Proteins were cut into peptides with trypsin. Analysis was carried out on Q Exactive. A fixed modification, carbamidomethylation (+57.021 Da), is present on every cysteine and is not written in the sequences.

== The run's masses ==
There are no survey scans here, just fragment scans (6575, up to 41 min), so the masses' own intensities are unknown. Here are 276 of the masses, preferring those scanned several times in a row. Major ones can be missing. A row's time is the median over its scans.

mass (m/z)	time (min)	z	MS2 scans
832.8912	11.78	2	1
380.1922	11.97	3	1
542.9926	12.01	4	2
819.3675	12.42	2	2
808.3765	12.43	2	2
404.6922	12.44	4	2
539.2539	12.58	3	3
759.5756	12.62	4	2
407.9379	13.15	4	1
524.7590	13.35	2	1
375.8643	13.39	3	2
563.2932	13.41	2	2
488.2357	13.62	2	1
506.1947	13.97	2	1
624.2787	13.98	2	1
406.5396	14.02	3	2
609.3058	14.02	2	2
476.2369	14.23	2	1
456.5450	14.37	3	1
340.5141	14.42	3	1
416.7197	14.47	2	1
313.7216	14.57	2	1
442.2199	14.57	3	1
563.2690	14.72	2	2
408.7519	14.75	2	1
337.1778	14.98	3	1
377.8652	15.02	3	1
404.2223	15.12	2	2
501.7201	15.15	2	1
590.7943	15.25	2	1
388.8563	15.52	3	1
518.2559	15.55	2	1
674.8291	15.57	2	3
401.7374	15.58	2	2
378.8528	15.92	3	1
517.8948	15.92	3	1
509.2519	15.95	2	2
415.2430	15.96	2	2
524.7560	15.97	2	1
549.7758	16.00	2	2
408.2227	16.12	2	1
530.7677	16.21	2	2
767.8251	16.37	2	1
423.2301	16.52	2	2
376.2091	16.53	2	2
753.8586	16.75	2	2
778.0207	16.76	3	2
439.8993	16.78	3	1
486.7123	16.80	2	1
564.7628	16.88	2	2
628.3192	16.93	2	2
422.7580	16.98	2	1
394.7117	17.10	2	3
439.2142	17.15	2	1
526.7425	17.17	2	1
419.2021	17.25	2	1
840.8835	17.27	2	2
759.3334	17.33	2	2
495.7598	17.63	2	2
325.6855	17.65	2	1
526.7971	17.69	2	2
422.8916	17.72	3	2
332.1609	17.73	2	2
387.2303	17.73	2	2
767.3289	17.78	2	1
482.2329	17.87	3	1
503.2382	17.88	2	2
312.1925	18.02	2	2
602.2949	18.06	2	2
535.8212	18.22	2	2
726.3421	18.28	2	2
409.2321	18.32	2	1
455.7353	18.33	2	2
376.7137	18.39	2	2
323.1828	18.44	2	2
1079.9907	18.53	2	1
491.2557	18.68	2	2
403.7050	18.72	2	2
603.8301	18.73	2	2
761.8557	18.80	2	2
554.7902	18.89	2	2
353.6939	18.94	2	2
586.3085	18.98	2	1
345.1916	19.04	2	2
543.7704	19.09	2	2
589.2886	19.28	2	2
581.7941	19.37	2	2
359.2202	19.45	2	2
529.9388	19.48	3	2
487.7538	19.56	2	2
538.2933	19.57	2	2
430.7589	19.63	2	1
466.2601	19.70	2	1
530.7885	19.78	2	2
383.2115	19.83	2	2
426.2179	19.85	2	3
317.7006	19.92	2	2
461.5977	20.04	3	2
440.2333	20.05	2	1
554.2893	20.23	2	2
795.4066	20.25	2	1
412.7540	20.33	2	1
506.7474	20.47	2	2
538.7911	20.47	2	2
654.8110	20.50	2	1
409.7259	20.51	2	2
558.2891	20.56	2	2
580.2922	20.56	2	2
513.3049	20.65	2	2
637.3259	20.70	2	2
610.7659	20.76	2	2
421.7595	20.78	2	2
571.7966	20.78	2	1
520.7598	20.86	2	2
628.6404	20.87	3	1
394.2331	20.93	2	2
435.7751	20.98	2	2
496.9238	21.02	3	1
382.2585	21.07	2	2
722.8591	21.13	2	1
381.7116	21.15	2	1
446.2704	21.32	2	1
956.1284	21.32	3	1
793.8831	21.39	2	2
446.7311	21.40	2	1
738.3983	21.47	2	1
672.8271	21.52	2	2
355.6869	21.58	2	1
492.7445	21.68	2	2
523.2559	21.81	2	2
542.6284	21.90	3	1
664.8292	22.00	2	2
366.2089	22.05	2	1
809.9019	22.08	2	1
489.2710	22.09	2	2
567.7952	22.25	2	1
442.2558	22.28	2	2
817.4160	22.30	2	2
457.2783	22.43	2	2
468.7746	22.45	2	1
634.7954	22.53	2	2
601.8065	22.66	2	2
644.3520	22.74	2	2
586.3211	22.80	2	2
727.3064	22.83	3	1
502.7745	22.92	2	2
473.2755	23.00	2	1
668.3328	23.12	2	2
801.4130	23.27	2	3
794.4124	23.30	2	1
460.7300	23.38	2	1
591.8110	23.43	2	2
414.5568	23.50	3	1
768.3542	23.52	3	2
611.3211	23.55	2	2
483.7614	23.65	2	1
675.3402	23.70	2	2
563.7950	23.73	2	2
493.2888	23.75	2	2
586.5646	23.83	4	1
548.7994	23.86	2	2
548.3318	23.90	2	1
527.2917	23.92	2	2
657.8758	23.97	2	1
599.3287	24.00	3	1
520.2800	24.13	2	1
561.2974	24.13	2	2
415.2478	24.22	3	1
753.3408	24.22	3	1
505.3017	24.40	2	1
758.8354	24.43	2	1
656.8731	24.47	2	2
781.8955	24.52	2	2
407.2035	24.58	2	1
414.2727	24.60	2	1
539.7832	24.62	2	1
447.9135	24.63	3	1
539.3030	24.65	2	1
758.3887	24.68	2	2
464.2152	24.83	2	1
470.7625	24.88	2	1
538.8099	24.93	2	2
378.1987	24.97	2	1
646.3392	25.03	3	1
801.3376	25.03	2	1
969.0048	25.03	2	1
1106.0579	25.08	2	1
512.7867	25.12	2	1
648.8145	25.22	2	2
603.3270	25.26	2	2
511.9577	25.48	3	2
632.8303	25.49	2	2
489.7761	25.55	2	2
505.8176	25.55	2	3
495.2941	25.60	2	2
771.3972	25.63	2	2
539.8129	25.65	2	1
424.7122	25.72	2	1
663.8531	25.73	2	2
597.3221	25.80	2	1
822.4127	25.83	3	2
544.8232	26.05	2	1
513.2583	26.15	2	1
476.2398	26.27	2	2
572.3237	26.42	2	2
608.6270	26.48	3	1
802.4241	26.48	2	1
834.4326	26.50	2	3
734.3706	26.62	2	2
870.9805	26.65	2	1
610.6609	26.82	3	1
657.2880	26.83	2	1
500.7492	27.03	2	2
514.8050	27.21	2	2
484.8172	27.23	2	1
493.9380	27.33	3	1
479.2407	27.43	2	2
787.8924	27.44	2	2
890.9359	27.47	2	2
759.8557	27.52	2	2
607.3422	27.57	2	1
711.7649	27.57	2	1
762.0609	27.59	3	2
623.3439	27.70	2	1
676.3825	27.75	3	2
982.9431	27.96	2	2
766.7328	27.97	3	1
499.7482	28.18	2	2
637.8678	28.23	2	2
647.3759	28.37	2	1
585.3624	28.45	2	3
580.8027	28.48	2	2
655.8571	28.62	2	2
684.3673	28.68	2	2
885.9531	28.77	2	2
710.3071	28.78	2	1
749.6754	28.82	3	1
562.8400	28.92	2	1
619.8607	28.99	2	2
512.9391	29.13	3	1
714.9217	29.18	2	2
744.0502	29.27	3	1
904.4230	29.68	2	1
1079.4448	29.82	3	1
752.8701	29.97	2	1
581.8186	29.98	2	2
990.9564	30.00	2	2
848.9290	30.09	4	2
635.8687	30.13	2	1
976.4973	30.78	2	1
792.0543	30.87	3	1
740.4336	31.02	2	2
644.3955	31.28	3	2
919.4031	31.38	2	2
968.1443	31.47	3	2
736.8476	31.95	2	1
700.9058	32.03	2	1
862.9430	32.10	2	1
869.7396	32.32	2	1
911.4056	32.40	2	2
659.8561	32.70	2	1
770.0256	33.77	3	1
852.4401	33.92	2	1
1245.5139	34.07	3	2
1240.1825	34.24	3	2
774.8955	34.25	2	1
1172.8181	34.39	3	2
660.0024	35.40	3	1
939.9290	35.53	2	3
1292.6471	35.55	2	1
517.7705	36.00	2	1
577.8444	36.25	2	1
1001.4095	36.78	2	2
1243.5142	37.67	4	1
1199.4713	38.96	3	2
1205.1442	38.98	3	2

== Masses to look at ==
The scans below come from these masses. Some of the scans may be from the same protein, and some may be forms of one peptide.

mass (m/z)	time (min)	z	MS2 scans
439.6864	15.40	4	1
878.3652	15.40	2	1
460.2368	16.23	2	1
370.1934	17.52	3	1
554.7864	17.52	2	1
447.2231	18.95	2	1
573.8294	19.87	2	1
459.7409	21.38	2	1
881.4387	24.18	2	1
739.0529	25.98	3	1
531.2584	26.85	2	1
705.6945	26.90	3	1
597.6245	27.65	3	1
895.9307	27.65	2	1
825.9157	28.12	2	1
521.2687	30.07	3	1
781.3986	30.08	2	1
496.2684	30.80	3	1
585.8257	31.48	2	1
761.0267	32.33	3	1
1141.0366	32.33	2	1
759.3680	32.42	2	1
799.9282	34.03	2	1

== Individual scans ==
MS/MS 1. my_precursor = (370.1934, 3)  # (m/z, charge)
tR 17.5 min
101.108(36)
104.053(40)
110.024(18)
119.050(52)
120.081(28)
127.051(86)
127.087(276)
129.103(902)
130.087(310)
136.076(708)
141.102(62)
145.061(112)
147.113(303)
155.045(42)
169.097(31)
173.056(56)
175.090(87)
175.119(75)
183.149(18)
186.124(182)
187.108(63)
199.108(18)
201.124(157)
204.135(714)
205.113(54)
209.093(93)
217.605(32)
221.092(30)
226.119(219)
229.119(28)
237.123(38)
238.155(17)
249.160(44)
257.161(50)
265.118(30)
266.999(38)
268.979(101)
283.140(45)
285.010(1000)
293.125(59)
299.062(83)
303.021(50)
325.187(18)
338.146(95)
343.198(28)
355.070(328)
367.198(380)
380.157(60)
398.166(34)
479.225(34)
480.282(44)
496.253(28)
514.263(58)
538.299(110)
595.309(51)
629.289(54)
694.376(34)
Peptide: DGNKVDIYGK
Match probability: 0.99
Peak labels:
129.103  y_1-H2O
204.135  y_2
136.076  immonium Y
367.198  y_3
130.087  y_1-NH3
147.113  y_1
186.124  y_2-H2O
145.061  a_2
187.108  y_2-NH3
514.263  b_5
173.056  b_2
629.289  b_6
595.309  y_5
480.282  y_4
155.045  b_2-H2O
101.108  immonium K
694.376  y_6
398.166  b_4-NH3
496.253  b_5-H2O
343.198  int(KVD)

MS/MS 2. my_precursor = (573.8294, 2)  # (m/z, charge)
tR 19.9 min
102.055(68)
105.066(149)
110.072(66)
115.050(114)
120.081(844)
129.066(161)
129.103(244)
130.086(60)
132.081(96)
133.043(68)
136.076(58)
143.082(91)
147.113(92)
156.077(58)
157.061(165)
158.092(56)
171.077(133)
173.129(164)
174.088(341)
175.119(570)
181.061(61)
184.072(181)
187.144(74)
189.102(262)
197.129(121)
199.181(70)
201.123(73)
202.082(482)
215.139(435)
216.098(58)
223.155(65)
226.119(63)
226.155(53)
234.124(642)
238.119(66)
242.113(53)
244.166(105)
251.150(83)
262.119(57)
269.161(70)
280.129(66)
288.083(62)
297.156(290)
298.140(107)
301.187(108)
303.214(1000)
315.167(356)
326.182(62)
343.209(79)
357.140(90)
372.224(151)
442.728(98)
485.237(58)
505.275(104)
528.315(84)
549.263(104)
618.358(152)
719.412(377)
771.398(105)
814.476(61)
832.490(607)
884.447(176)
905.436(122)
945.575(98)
Peptide: NSILTLSDKR
Match probability: 0.99
Peak labels:
303.214  y_2
832.490  y_7
175.119  y_1
202.082  b_2
215.139  int(LT)
719.412  y_6
315.167  b_3
174.088  a_2
297.156  b_3-H2O
184.072  b_2-H2O
173.129  int(SI-CO)
618.358  y_5
197.129  int(LT-H2O)
298.140  b_3-NH3
505.275  y_4
945.575  y_8
187.144  int(LT-CO)
201.123  int(SI)
814.476  y_7-H2O
158.092  y_1-NH3

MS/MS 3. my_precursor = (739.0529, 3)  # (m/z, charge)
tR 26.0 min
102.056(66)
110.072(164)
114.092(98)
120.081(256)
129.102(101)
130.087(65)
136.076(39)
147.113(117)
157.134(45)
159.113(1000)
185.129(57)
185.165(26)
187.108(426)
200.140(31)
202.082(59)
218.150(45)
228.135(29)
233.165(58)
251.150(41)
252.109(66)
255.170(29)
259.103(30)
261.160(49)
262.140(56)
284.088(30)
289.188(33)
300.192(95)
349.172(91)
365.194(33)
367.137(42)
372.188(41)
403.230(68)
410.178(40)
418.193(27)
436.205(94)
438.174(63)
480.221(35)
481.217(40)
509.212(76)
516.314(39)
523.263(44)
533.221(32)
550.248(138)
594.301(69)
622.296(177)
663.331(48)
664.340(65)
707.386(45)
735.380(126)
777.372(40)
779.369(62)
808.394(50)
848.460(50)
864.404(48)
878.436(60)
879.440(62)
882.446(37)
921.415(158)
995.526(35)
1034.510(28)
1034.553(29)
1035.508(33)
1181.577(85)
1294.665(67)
Peptide: SVLAADNHLIFIGSNINSSDK
Match probability: 0.99
Peak labels:
159.113  a_2
187.108  b_2
120.081  immonium F
110.072  immonium H
550.248  y_5
147.113  y_1
129.102  y_1-H2O
300.192  b_3
436.205  y_4
349.172  y_3
1181.577  y_11
1294.665  y_12
252.109  int(NH)
130.087  y_1-NH3
438.174  int(ADNH)
878.436  y_16-H2O^2+
202.082  int(SN)
233.165  int(IF-CO)
185.129  int(LA)
262.140  y_2
808.394  b_8
261.160  int(IF)
864.404  y_8
663.331  y_6
157.134  int(LA-CO)
367.137  int(DNH)
251.150  int(HL)
372.188  int(IGSN)
777.372  y_7
480.221  int(DNHL)
365.194  int(NHL)
1035.508  y_10 M+1
533.221  y_5-NH3
200.140  int(NI-CO)
259.103  int(GSN)
228.135  int(NI)
1034.510  y_10
418.193  y_4-H2O

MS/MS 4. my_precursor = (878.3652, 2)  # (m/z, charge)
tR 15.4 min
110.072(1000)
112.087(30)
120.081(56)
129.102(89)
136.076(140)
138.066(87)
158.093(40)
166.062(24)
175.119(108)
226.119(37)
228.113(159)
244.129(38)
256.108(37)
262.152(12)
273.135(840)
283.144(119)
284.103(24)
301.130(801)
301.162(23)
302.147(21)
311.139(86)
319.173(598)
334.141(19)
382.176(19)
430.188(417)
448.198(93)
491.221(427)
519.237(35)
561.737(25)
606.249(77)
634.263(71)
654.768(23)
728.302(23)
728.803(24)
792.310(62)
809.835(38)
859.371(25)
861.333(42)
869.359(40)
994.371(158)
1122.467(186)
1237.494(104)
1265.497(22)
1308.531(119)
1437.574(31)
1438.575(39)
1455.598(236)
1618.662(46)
Peptide: HYFADKDSGEDGDGSR
Match probability: 0.99
Peak labels:
110.072  immonium H
273.135  a_2
301.130  b_2
319.173  y_3
491.221  y_5
430.188  b_3-H2O
1455.598  y_14
1122.467  y_11
994.371  y_10
136.076  immonium Y
1308.531  y_13
283.144  int(YF-CO)
175.119  y_1
1237.494  y_12
448.198  b_3
311.139  int(YF)
606.249  y_6
634.263  b_5
792.310  y_8
120.081  immonium F
1618.662  y_15
861.333  y_9-H2O
158.093  y_1-NH3
869.359  precursor-H2O^2+
1438.575  y_14-NH3
809.835  y_15^2+
244.129  int(DK)
519.237  b_4
112.087  immonium R-NH3
561.737  y_11^2+
859.371  b_7-H2O
728.803  y_14^2+ M+1
654.768  y_13^2+
728.302  y_14^2+
301.162  y_3-H2O
1265.497  b_11
302.147  y_3-NH3
382.176  int(YFA)
334.141  int(FAD)
262.152  y_2

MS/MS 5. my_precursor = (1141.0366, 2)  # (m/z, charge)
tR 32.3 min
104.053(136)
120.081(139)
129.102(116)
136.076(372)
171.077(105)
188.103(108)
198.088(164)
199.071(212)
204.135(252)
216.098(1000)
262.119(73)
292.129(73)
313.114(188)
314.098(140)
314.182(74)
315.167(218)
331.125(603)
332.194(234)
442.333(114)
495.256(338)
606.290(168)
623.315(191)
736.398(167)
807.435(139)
Peptide: NTDMFGYVDGLNFALQYQGK
Match probability: 0.90
Peak labels:
216.098  b_2
331.125  b_3
136.076  immonium Y
495.256  y_4
204.135  y_2
332.194  y_3
315.167  y_3-NH3
199.071  b_2-NH3
623.315  y_5
313.114  b_3-H2O
606.290  y_5-NH3
736.398  y_6
198.088  b_2-H2O
314.098  b_3-NH3
120.081  immonium F
807.435  y_7
104.053  immonium M
129.102  y_1-H2O
188.103  a_2
314.182  y_3-H2O
292.129  int(QY)
262.119  int(NF)

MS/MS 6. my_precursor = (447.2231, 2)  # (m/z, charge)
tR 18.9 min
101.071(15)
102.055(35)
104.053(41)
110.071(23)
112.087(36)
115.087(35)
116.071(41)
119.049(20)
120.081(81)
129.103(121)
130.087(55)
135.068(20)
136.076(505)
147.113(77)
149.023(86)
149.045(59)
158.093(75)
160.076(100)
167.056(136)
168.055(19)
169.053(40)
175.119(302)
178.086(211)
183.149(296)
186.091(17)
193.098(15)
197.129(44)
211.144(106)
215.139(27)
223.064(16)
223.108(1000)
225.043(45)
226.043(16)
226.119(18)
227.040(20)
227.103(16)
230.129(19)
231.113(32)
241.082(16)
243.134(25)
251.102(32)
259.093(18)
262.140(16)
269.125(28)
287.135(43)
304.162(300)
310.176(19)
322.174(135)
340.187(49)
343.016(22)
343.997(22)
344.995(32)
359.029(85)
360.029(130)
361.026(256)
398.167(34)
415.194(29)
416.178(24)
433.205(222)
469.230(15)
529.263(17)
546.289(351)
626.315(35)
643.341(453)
Peptide: SYPLEER
Match probability: 0.99
Peak labels:
223.108  a_2
136.076  immonium Y
643.341  y_5
546.289  y_4
175.119  y_1
304.162  y_2
183.149  int(PL-CO)
433.205  y_3
322.174  y_5^2+
211.144  int(PL)
158.093  y_1-NH3
340.187  int(PLE)
287.135  y_2-NH3
112.087  immonium R-NH3
626.315  y_5-NH3
102.055  immonium E
251.102  b_2
415.194  y_3-H2O
215.139  int(LE-CO)
243.134  int(LE)
416.178  y_3-NH3
259.093  int(EE)
529.263  y_4-NH3
241.082  int(EE-H2O)
469.230  int(PLEE)

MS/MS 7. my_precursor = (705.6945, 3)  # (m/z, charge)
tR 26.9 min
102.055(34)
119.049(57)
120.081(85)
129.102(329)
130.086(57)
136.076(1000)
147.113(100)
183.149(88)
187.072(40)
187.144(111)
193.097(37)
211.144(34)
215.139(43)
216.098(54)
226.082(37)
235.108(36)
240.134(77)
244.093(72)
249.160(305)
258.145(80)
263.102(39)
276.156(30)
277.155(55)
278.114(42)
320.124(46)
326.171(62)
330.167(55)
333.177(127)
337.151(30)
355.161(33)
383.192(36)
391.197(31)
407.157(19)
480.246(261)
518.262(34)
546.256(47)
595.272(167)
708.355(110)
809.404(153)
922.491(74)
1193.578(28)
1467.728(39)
Peptide: LYNEKPIDGYLTIDFGEK
Match probability: 0.99
Peak labels:
136.076  immonium Y
129.102  y_1-H2O
249.160  a_2
480.246  y_4
595.272  y_5
809.404  y_7
333.177  y_3
187.144  int(LT-CO)
708.355  y_6
147.113  y_1
183.149  int(PI-CO)
120.081  immonium F
258.145  y_2-H2O
922.491  y_8
244.093  int(NE)
326.171  int(PID)
130.086  y_1-NH3
330.167  int(TID)
277.155  b_2
216.098  int(NE-CO)
546.256  int(PIDGY)
320.124  int(DFG)
215.139  int(LT)
278.114  int(YN)
187.072  int(GE)
1467.728  y_13
263.102  int(DF)
226.082  int(NE-H2O)
235.108  int(DF-CO)
383.192  int(PIDG)
211.144  int(PI)
102.055  immonium E
391.197  b_3
276.156  y_2
1193.578  b_10
407.157  int(YNE)

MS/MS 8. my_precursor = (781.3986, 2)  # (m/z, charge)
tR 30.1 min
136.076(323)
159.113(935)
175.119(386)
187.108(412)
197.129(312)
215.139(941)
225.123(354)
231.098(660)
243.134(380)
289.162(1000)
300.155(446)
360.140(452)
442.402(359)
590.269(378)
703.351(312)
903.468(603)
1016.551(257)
Peptide: SVTEEISIIWDNR
Match probability: 0.50
Close rivals: SVTEEISLIWDNR - 0.50
The sequence fits with Ile and with Leu.
Peak labels under the best match:
289.162  y_2
215.139  int(EI-CO)
159.113  a_2
231.098  int(TE)
903.468  y_7
360.140  int(TEE)
187.108  b_2
175.119  y_1
243.134  int(EI)
590.269  y_4
225.123  int(EI-H2O)
703.351  y_5
1016.551  y_8

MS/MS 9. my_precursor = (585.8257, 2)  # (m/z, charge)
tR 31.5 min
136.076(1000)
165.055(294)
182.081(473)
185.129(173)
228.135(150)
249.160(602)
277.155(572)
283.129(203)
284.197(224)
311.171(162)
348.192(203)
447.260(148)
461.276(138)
Peptide: IYLAVINTTY
Match probability: 0.90
Peak labels:
136.076  immonium Y
249.160  a_2
277.155  b_2
182.081  y_1
284.197  int(LAV)
348.192  int(YLA)
283.129  y_2
185.129  int(LA)
228.135  int(IN)
447.260  int(YLAV)
461.276  b_4

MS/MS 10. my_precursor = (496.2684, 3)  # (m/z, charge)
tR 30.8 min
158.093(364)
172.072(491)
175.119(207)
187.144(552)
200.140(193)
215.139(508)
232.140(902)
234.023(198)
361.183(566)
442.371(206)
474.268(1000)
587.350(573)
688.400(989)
Peptide: GNTGENLLTLLEGR
Match probability: 0.99
Peak labels:
474.268  y_4
688.400  y_6
232.140  y_2
587.350  y_5
361.183  y_3
187.144  int(LT-CO)
215.139  int(LT)
172.072  b_2
158.093  y_1-NH3
175.119  y_1

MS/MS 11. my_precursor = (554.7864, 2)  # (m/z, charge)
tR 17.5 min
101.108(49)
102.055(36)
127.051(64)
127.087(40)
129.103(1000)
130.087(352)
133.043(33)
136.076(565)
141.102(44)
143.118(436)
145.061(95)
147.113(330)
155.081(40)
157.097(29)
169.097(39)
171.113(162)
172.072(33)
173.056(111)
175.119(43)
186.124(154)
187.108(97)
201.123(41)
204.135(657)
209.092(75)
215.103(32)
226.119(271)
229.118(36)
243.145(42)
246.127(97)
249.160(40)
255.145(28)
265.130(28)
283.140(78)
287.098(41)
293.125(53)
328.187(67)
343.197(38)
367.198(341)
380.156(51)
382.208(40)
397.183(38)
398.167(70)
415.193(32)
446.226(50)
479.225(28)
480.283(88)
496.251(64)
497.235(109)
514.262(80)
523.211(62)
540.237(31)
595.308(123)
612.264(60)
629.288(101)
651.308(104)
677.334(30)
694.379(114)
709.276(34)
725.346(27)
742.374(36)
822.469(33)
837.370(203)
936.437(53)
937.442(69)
Same neutral mass as scan 1, at another charge and at about the same time. The peaks in common include scan 1's b_5, b_6, y_1, y_2, y_3, y_4, y_5 and y_6.
Peptide: DGNKVDIYGK
Match probability: 0.99
Peak labels:
129.103  y_1-H2O
204.135  y_2
136.076  immonium Y
130.087  y_1-NH3
367.198  y_3
147.113  y_1
186.124  y_2-H2O
595.308  y_5
694.379  y_6
173.056  b_2
497.235  b_5-NH3
629.288  b_6
187.108  y_2-NH3
145.061  a_2
480.283  y_4
514.262  b_5
398.167  b_4-NH3
328.187  int(VDI)
496.251  b_5-H2O
612.264  b_6-NH3
101.108  immonium K
243.145  int(NK)
287.098  b_3
201.123  int(DI-CO)
397.183  b_4-H2O
343.197  int(KVD)
742.374  b_7
229.118  int(DI)
822.469  y_7
172.072  int(GN)
215.103  int(VD)
415.193  b_4
725.346  b_7-NH3

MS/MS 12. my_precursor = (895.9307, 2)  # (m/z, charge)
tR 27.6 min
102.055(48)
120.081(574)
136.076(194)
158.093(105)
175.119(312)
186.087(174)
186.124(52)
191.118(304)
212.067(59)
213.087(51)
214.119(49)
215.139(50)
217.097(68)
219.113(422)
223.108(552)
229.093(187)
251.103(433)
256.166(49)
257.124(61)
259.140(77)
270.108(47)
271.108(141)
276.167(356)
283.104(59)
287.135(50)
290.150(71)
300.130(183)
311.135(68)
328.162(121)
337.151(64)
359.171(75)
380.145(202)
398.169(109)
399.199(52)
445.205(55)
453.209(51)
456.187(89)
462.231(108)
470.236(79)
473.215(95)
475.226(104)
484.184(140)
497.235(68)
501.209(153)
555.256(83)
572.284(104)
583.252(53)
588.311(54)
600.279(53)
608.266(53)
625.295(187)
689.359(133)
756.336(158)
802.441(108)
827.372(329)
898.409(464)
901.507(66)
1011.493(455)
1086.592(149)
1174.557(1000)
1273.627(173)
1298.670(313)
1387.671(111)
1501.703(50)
Peptide: FAANNVYLAAMYGETR
Match probability: 0.99
Peak labels:
1174.557  y_10
120.081  immonium F
898.409  y_8
1011.493  y_9
219.113  b_2
276.167  y_2
827.372  y_7
175.119  y_1
191.118  a_2
136.076  immonium Y
229.093  int(NN)
625.295  y_5
300.130  int(ANN)
186.087  int(AN)
1273.627  y_11
756.336  y_6
501.209  b_5-NH3
328.162  int(NNV)
1387.671  y_12
462.231  y_4
158.093  y_1-NH3
259.140  y_2-NH3
290.150  b_3
257.124  int(AAN)
445.205  y_4-NH3
608.266  y_5-NH3
600.279  b_6-NH3
399.199  int(ANNV)
186.124  int(NV-CO)
1501.703  y_13
256.166  int(LAA)
214.119  int(NV)
102.055  immonium E

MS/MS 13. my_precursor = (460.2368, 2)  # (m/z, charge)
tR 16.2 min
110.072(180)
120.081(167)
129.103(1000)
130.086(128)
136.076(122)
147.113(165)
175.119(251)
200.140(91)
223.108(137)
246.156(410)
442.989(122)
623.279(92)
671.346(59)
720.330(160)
Peptide: KAPFDDAR
Match probability: 0.99
Peak labels:
246.156  y_2
175.119  y_1
120.081  immonium F
720.330  y_6
623.279  y_5
200.140  b_2

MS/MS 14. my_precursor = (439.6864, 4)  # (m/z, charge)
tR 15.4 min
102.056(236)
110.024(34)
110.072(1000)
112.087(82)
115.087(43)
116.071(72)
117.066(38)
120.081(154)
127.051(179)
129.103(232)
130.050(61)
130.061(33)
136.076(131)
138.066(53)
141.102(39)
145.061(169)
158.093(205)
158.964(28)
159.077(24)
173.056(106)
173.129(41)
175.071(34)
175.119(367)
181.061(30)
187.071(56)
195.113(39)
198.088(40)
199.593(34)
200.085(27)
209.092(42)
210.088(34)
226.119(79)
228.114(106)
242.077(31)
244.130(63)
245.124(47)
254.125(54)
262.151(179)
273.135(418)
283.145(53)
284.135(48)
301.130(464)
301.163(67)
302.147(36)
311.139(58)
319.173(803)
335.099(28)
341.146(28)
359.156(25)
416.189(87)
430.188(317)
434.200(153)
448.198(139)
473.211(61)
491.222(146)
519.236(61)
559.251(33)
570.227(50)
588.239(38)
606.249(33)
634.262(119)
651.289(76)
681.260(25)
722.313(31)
Same neutral mass as scan 4, in a different charge state and at about the same time. Recurring here: that scan's b_3, b_4, b_5, y_1, y_2, y_3, y_5 and y_6.
Peptide: HYFADKDSGEDGDGSR
Match probability: 0.99
Peak labels:
110.072  immonium H
319.173  y_3
301.130  b_2
273.135  a_2
175.119  y_1
430.188  b_3-H2O
102.056  immonium E
158.093  y_1-NH3
127.051  int(SG-H2O)
262.151  y_2
145.061  int(SG)
120.081  immonium F
434.200  y_4
491.222  y_5
448.198  b_3
136.076  immonium Y
634.262  b_5
173.056  int(DG)
416.189  y_4-H2O
112.087  immonium R-NH3
301.163  y_3-H2O
244.130  int(DK)
473.211  y_5-H2O
519.236  b_4
311.139  int(YF)
187.071  int(AD)
283.145  int(YF-CO)
245.124  y_2-NH3
209.092  y_4-NH3^2+
588.239  y_6-H2O
117.066  int(SG-CO)
302.147  y_3-NH3
606.249  y_6
359.156  int(DKD)
159.077  int(AD-CO)

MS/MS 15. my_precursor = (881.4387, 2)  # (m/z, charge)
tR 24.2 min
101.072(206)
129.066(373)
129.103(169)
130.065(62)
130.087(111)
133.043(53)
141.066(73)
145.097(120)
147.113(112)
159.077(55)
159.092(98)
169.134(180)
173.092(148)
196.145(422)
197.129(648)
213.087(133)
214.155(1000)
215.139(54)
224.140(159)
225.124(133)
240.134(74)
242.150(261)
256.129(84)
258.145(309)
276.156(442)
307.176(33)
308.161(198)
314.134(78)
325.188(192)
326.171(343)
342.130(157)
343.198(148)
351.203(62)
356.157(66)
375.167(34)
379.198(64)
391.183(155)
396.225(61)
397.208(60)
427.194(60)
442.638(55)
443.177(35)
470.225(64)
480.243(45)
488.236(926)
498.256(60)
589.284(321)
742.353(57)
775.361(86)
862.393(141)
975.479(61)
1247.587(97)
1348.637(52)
Peptide: QITATGGGTLSWTPDEK
Match probability: 0.99
Peak labels:
214.155  a_2
488.236  y_4
197.129  int(IT-H2O)
276.156  y_2
326.171  b_3-NH3
589.284  y_5
258.145  y_2-H2O
242.150  b_2
101.072  a_1
325.188  b_3-H2O
129.103  y_1-H2O
224.140  b_2-H2O
342.130  int(PDE)
391.183  y_3
343.198  b_3
173.092  int(TA)
862.393  y_7
213.087  int(PD)
225.124  b_2-NH3
145.097  int(TA-CO)
147.113  y_1
130.087  y_1-NH3
159.092  immonium W
1247.587  y_12
775.361  y_6
314.134  int(TPD)
141.066  int(TG-H2O)
470.225  y_4-H2O
396.225  b_4-H2O
975.479  y_8
397.208  b_4-NH3
498.256  b_5-NH3
159.077  int(TG)
215.139  int(IT)
1348.637  y_13
443.177  int(TPDE)
375.167  int(SWT)

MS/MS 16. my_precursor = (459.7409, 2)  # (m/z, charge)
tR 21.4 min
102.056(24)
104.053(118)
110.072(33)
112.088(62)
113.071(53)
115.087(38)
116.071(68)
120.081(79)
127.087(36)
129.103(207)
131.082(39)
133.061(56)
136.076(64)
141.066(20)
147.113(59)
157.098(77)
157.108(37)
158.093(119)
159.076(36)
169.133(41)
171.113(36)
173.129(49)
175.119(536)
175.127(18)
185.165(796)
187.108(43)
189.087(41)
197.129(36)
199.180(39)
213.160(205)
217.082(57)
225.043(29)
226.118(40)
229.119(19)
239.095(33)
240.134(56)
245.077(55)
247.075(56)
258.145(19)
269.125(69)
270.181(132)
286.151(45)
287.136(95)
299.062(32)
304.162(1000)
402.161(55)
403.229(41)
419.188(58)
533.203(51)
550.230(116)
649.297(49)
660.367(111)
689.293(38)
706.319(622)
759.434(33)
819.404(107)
Peptide: VLGVMDER
Match probability: 0.99
Peak labels:
304.162  y_2
185.165  a_2
706.319  y_6
175.119  y_1
129.103  int(GV-CO)
213.160  b_2
270.181  b_3
158.093  y_1-NH3
104.053  immonium M
550.230  y_4
819.404  y_7
287.136  y_2-NH3
157.098  int(GV)
112.088  immonium R-NH3
419.188  y_3
217.082  int(DE-CO)
247.075  int(MD)
402.161  y_3-NH3
245.077  int(DE)
533.203  y_4-NH3
649.297  y_5
286.151  y_2-H2O
689.293  y_6-NH3
157.108  y_1-H2O
171.113  int(LG)
102.056  immonium E

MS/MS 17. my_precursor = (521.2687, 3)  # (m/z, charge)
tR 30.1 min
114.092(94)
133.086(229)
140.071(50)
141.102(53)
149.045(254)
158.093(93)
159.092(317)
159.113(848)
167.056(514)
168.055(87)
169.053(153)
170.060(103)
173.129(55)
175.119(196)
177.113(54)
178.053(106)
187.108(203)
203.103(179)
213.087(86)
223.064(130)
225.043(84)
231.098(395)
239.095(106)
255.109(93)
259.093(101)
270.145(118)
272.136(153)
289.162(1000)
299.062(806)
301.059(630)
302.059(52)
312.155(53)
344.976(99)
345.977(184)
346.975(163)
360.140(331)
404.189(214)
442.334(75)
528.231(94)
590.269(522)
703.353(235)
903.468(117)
Peptide: SVTEEISIIWDNR
Match probability: 0.50
Close rivals: SVTEEISLIWDNR - 0.50
The sequence fits with Ile and with Leu.
Peak labels under the best match:
289.162  y_2
159.113  a_2
590.269  y_4
231.098  int(TE)
360.140  int(TEE)
159.092  immonium W
703.353  y_5
404.189  y_3
187.108  b_2
175.119  y_1
203.103  int(TE-CO)
272.136  y_2-NH3
270.145  b_3-H2O
903.468  y_7
259.093  int(EE)
528.231  b_5-H2O
158.093  y_1-NH3
213.087  int(TE-H2O)

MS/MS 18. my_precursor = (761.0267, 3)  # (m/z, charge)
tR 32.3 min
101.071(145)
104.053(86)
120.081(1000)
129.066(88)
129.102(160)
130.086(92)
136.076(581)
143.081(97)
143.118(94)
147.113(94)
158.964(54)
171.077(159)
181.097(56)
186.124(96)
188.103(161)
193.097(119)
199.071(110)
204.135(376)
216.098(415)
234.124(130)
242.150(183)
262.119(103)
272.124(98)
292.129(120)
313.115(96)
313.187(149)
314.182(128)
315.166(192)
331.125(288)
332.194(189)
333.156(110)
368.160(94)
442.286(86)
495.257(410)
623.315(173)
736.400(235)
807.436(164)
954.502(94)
The same neutral mass as scan 5, in a different charge state and at about the same time. The peaks in common include that scan's b_2, b_3, y_2, y_3, y_4, y_5, y_6 and y_7.
Peptide: NTDMFGYVDGLNFALQYQGK
Match probability: 0.99
Peak labels:
120.081  immonium F
136.076  immonium Y
216.098  b_2
495.257  y_4
204.135  y_2
331.125  b_3
736.400  y_6
315.166  y_3-NH3
332.194  y_3
242.150  int(LQ)
623.315  y_5
807.436  y_7
188.103  a_2
129.102  y_1-H2O
313.187  int(ALQ)
101.071  immonium Q
234.124  int(NF-CO)
314.182  y_3-H2O
292.129  int(QY)
199.071  b_2-NH3
333.156  int(NFA)
262.119  int(NF)
272.124  int(VDG)
313.115  b_3-H2O
186.124  y_2-H2O
147.113  y_1
368.160  int(FGY)
954.502  y_8
130.086  y_1-NH3
104.053  immonium M

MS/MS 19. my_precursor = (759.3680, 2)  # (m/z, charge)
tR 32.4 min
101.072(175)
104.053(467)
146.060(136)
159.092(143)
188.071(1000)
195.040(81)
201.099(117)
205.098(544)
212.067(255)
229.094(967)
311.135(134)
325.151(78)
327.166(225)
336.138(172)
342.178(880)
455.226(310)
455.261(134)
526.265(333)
Peptide: NNLLAPTQQAMMW
Match probability: 0.90
Peak labels:
229.094  b_2
342.178  b_3
205.098  y_1
104.053  immonium M
526.265  int(PTQQA)
455.226  int(PTQQ)
212.067  b_2-NH3
327.166  int(PTQ)
101.072  immonium Q
336.138  y_2
159.092  immonium W
455.261  b_4
201.099  a_2
325.151  b_3-NH3

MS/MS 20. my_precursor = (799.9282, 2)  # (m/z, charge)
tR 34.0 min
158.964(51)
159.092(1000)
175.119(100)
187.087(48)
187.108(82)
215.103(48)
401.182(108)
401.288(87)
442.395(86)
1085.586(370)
Peptide: DVWLPEETLDLIR
Match probability: 0.90
Peak labels:
159.092  immonium W
1085.586  y_9
401.182  b_3
175.119  y_1
401.288  y_3
187.108  a_2
215.103  b_2

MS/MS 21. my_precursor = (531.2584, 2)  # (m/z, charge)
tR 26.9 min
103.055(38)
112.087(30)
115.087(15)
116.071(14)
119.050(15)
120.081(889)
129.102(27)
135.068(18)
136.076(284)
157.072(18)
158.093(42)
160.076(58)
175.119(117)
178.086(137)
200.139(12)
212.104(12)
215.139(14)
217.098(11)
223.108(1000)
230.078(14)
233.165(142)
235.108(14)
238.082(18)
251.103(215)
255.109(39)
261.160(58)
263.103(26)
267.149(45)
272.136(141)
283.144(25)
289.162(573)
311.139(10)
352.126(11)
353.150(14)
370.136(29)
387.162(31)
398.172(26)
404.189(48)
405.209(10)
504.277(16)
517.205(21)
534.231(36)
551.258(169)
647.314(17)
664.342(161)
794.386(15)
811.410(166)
Peptide: SYFLFDNR
Match probability: 0.99
Peak labels:
223.108  a_2
120.081  immonium F
289.162  y_2
136.076  immonium Y
251.103  b_2
551.258  y_4
811.410  y_6
664.342  y_5
233.165  int(FL-CO)
272.136  y_2-NH3
175.119  y_1
261.160  int(FL)
404.189  y_3
158.093  y_1-NH3
534.231  y_4-NH3
387.162  y_3-NH3
112.087  immonium R-NH3
263.103  int(FD)
398.172  b_3
283.144  int(YF-CO)
647.314  y_5-NH3
794.386  y_6-NH3
235.108  int(FD-CO)
230.078  int(DN)
311.139  int(YF)

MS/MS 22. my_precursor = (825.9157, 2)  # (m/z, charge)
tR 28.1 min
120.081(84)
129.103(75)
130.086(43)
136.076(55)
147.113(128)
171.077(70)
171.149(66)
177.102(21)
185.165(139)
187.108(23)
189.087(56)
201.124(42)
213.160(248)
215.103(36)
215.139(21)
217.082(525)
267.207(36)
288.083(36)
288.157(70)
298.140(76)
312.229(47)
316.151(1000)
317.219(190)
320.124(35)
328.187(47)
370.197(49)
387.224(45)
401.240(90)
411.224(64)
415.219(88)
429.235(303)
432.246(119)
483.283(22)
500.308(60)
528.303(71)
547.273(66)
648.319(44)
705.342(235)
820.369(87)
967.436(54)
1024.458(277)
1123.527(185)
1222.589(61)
Peptide: TDVLVVGFDGTDDGIK
Match probability: 0.99
Peak labels:
316.151  b_3
217.082  b_2
429.235  b_4
1024.458  y_10
213.160  int(VL)
705.342  y_7
317.219  y_3
1123.527  y_11
185.165  int(VL-CO)
147.113  y_1
432.246  y_4
401.240  a_4
415.219  y_4-NH3
820.369  y_8
120.081  immonium F
298.140  b_3-H2O
129.103  y_1-H2O
528.303  b_5
288.157  a_3
547.273  y_5
411.224  b_4-H2O
1222.589  y_12
500.308  a_5
189.087  a_2
967.436  y_9
312.229  int(VLV)
328.187  int(DVL)
648.319  y_6
130.086  y_1-NH3
288.083  int(DDG)
215.103  int(DV)
320.124  int(GFD)
187.108  int(DV-CO)

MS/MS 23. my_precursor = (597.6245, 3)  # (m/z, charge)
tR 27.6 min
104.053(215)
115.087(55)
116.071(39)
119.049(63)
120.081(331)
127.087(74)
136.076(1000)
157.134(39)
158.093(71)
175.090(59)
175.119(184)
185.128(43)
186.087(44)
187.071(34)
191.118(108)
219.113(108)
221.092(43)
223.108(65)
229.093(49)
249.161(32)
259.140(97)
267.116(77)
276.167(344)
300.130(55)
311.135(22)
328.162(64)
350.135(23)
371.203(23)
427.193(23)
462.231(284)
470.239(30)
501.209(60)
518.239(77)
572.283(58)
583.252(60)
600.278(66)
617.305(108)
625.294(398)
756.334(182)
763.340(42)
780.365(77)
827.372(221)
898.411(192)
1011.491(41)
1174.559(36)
Same neutral mass as scan 12, at another charge and at about the same time. The peaks in common include that scan's y_2, y_4, y_5, y_6, y_7, y_8, y_9 and y_10.
Peptide: FAANNVYLAAMYGETR
Match probability: 0.99
Peak labels:
136.076  immonium Y
625.294  y_5
276.167  y_2
120.081  immonium F
462.231  y_4
827.372  y_7
104.053  immonium M
898.411  y_8
175.119  y_1
756.334  y_6
219.113  b_2
617.305  b_6
191.118  a_2
259.140  y_2-NH3
780.365  b_7
518.239  b_5
158.093  y_1-NH3
600.278  b_6-NH3
223.108  y_4-NH3^2+
328.162  int(NNV)
501.209  b_5-NH3
300.130  int(ANN)
229.093  int(NN)
186.087  int(AN)
221.092  int(YG)
185.128  int(LA)
763.340  b_7-NH3
1011.491  y_9
157.134  int(LA-CO)
1174.559  y_10
187.071  int(GE)
350.135  int(YGE)

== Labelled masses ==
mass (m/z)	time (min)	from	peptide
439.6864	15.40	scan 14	HYFADKDSGEDGDGSR
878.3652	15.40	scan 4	HYFADKDSGEDGDGSR
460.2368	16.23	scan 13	KAPFDDAR
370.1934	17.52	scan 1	DGNKVDIYGK
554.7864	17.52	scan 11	DGNKVDIYGK
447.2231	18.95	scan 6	SYPLEER
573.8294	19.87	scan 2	NSILTLSDKR
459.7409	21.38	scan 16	VLGVMDER
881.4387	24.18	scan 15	QITATGGGTLSWTPDEK
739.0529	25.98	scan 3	SVLAADNHLIFIGSNINSSDK
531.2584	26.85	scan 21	SYFLFDNR
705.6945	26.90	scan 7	LYNEKPIDGYLTIDFGEK
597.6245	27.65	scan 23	FAANNVYLAAMYGETR
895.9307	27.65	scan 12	FAANNVYLAAMYGETR
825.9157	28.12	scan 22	TDVLVVGFDGTDDGIK
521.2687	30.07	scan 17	SVTEEISIIWDNR (I or L uncertain)
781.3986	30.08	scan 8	SVTEEISIIWDNR (I or L uncertain)
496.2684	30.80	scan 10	GNTGENLLTLLEGR
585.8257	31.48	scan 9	IYLAVINTTY
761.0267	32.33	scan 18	NTDMFGYVDGLNFALQYQGK
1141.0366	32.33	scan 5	NTDMFGYVDGLNFALQYQGK
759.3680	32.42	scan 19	NNLLAPTQQAMMW
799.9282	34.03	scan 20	DVWLPEETLDLIR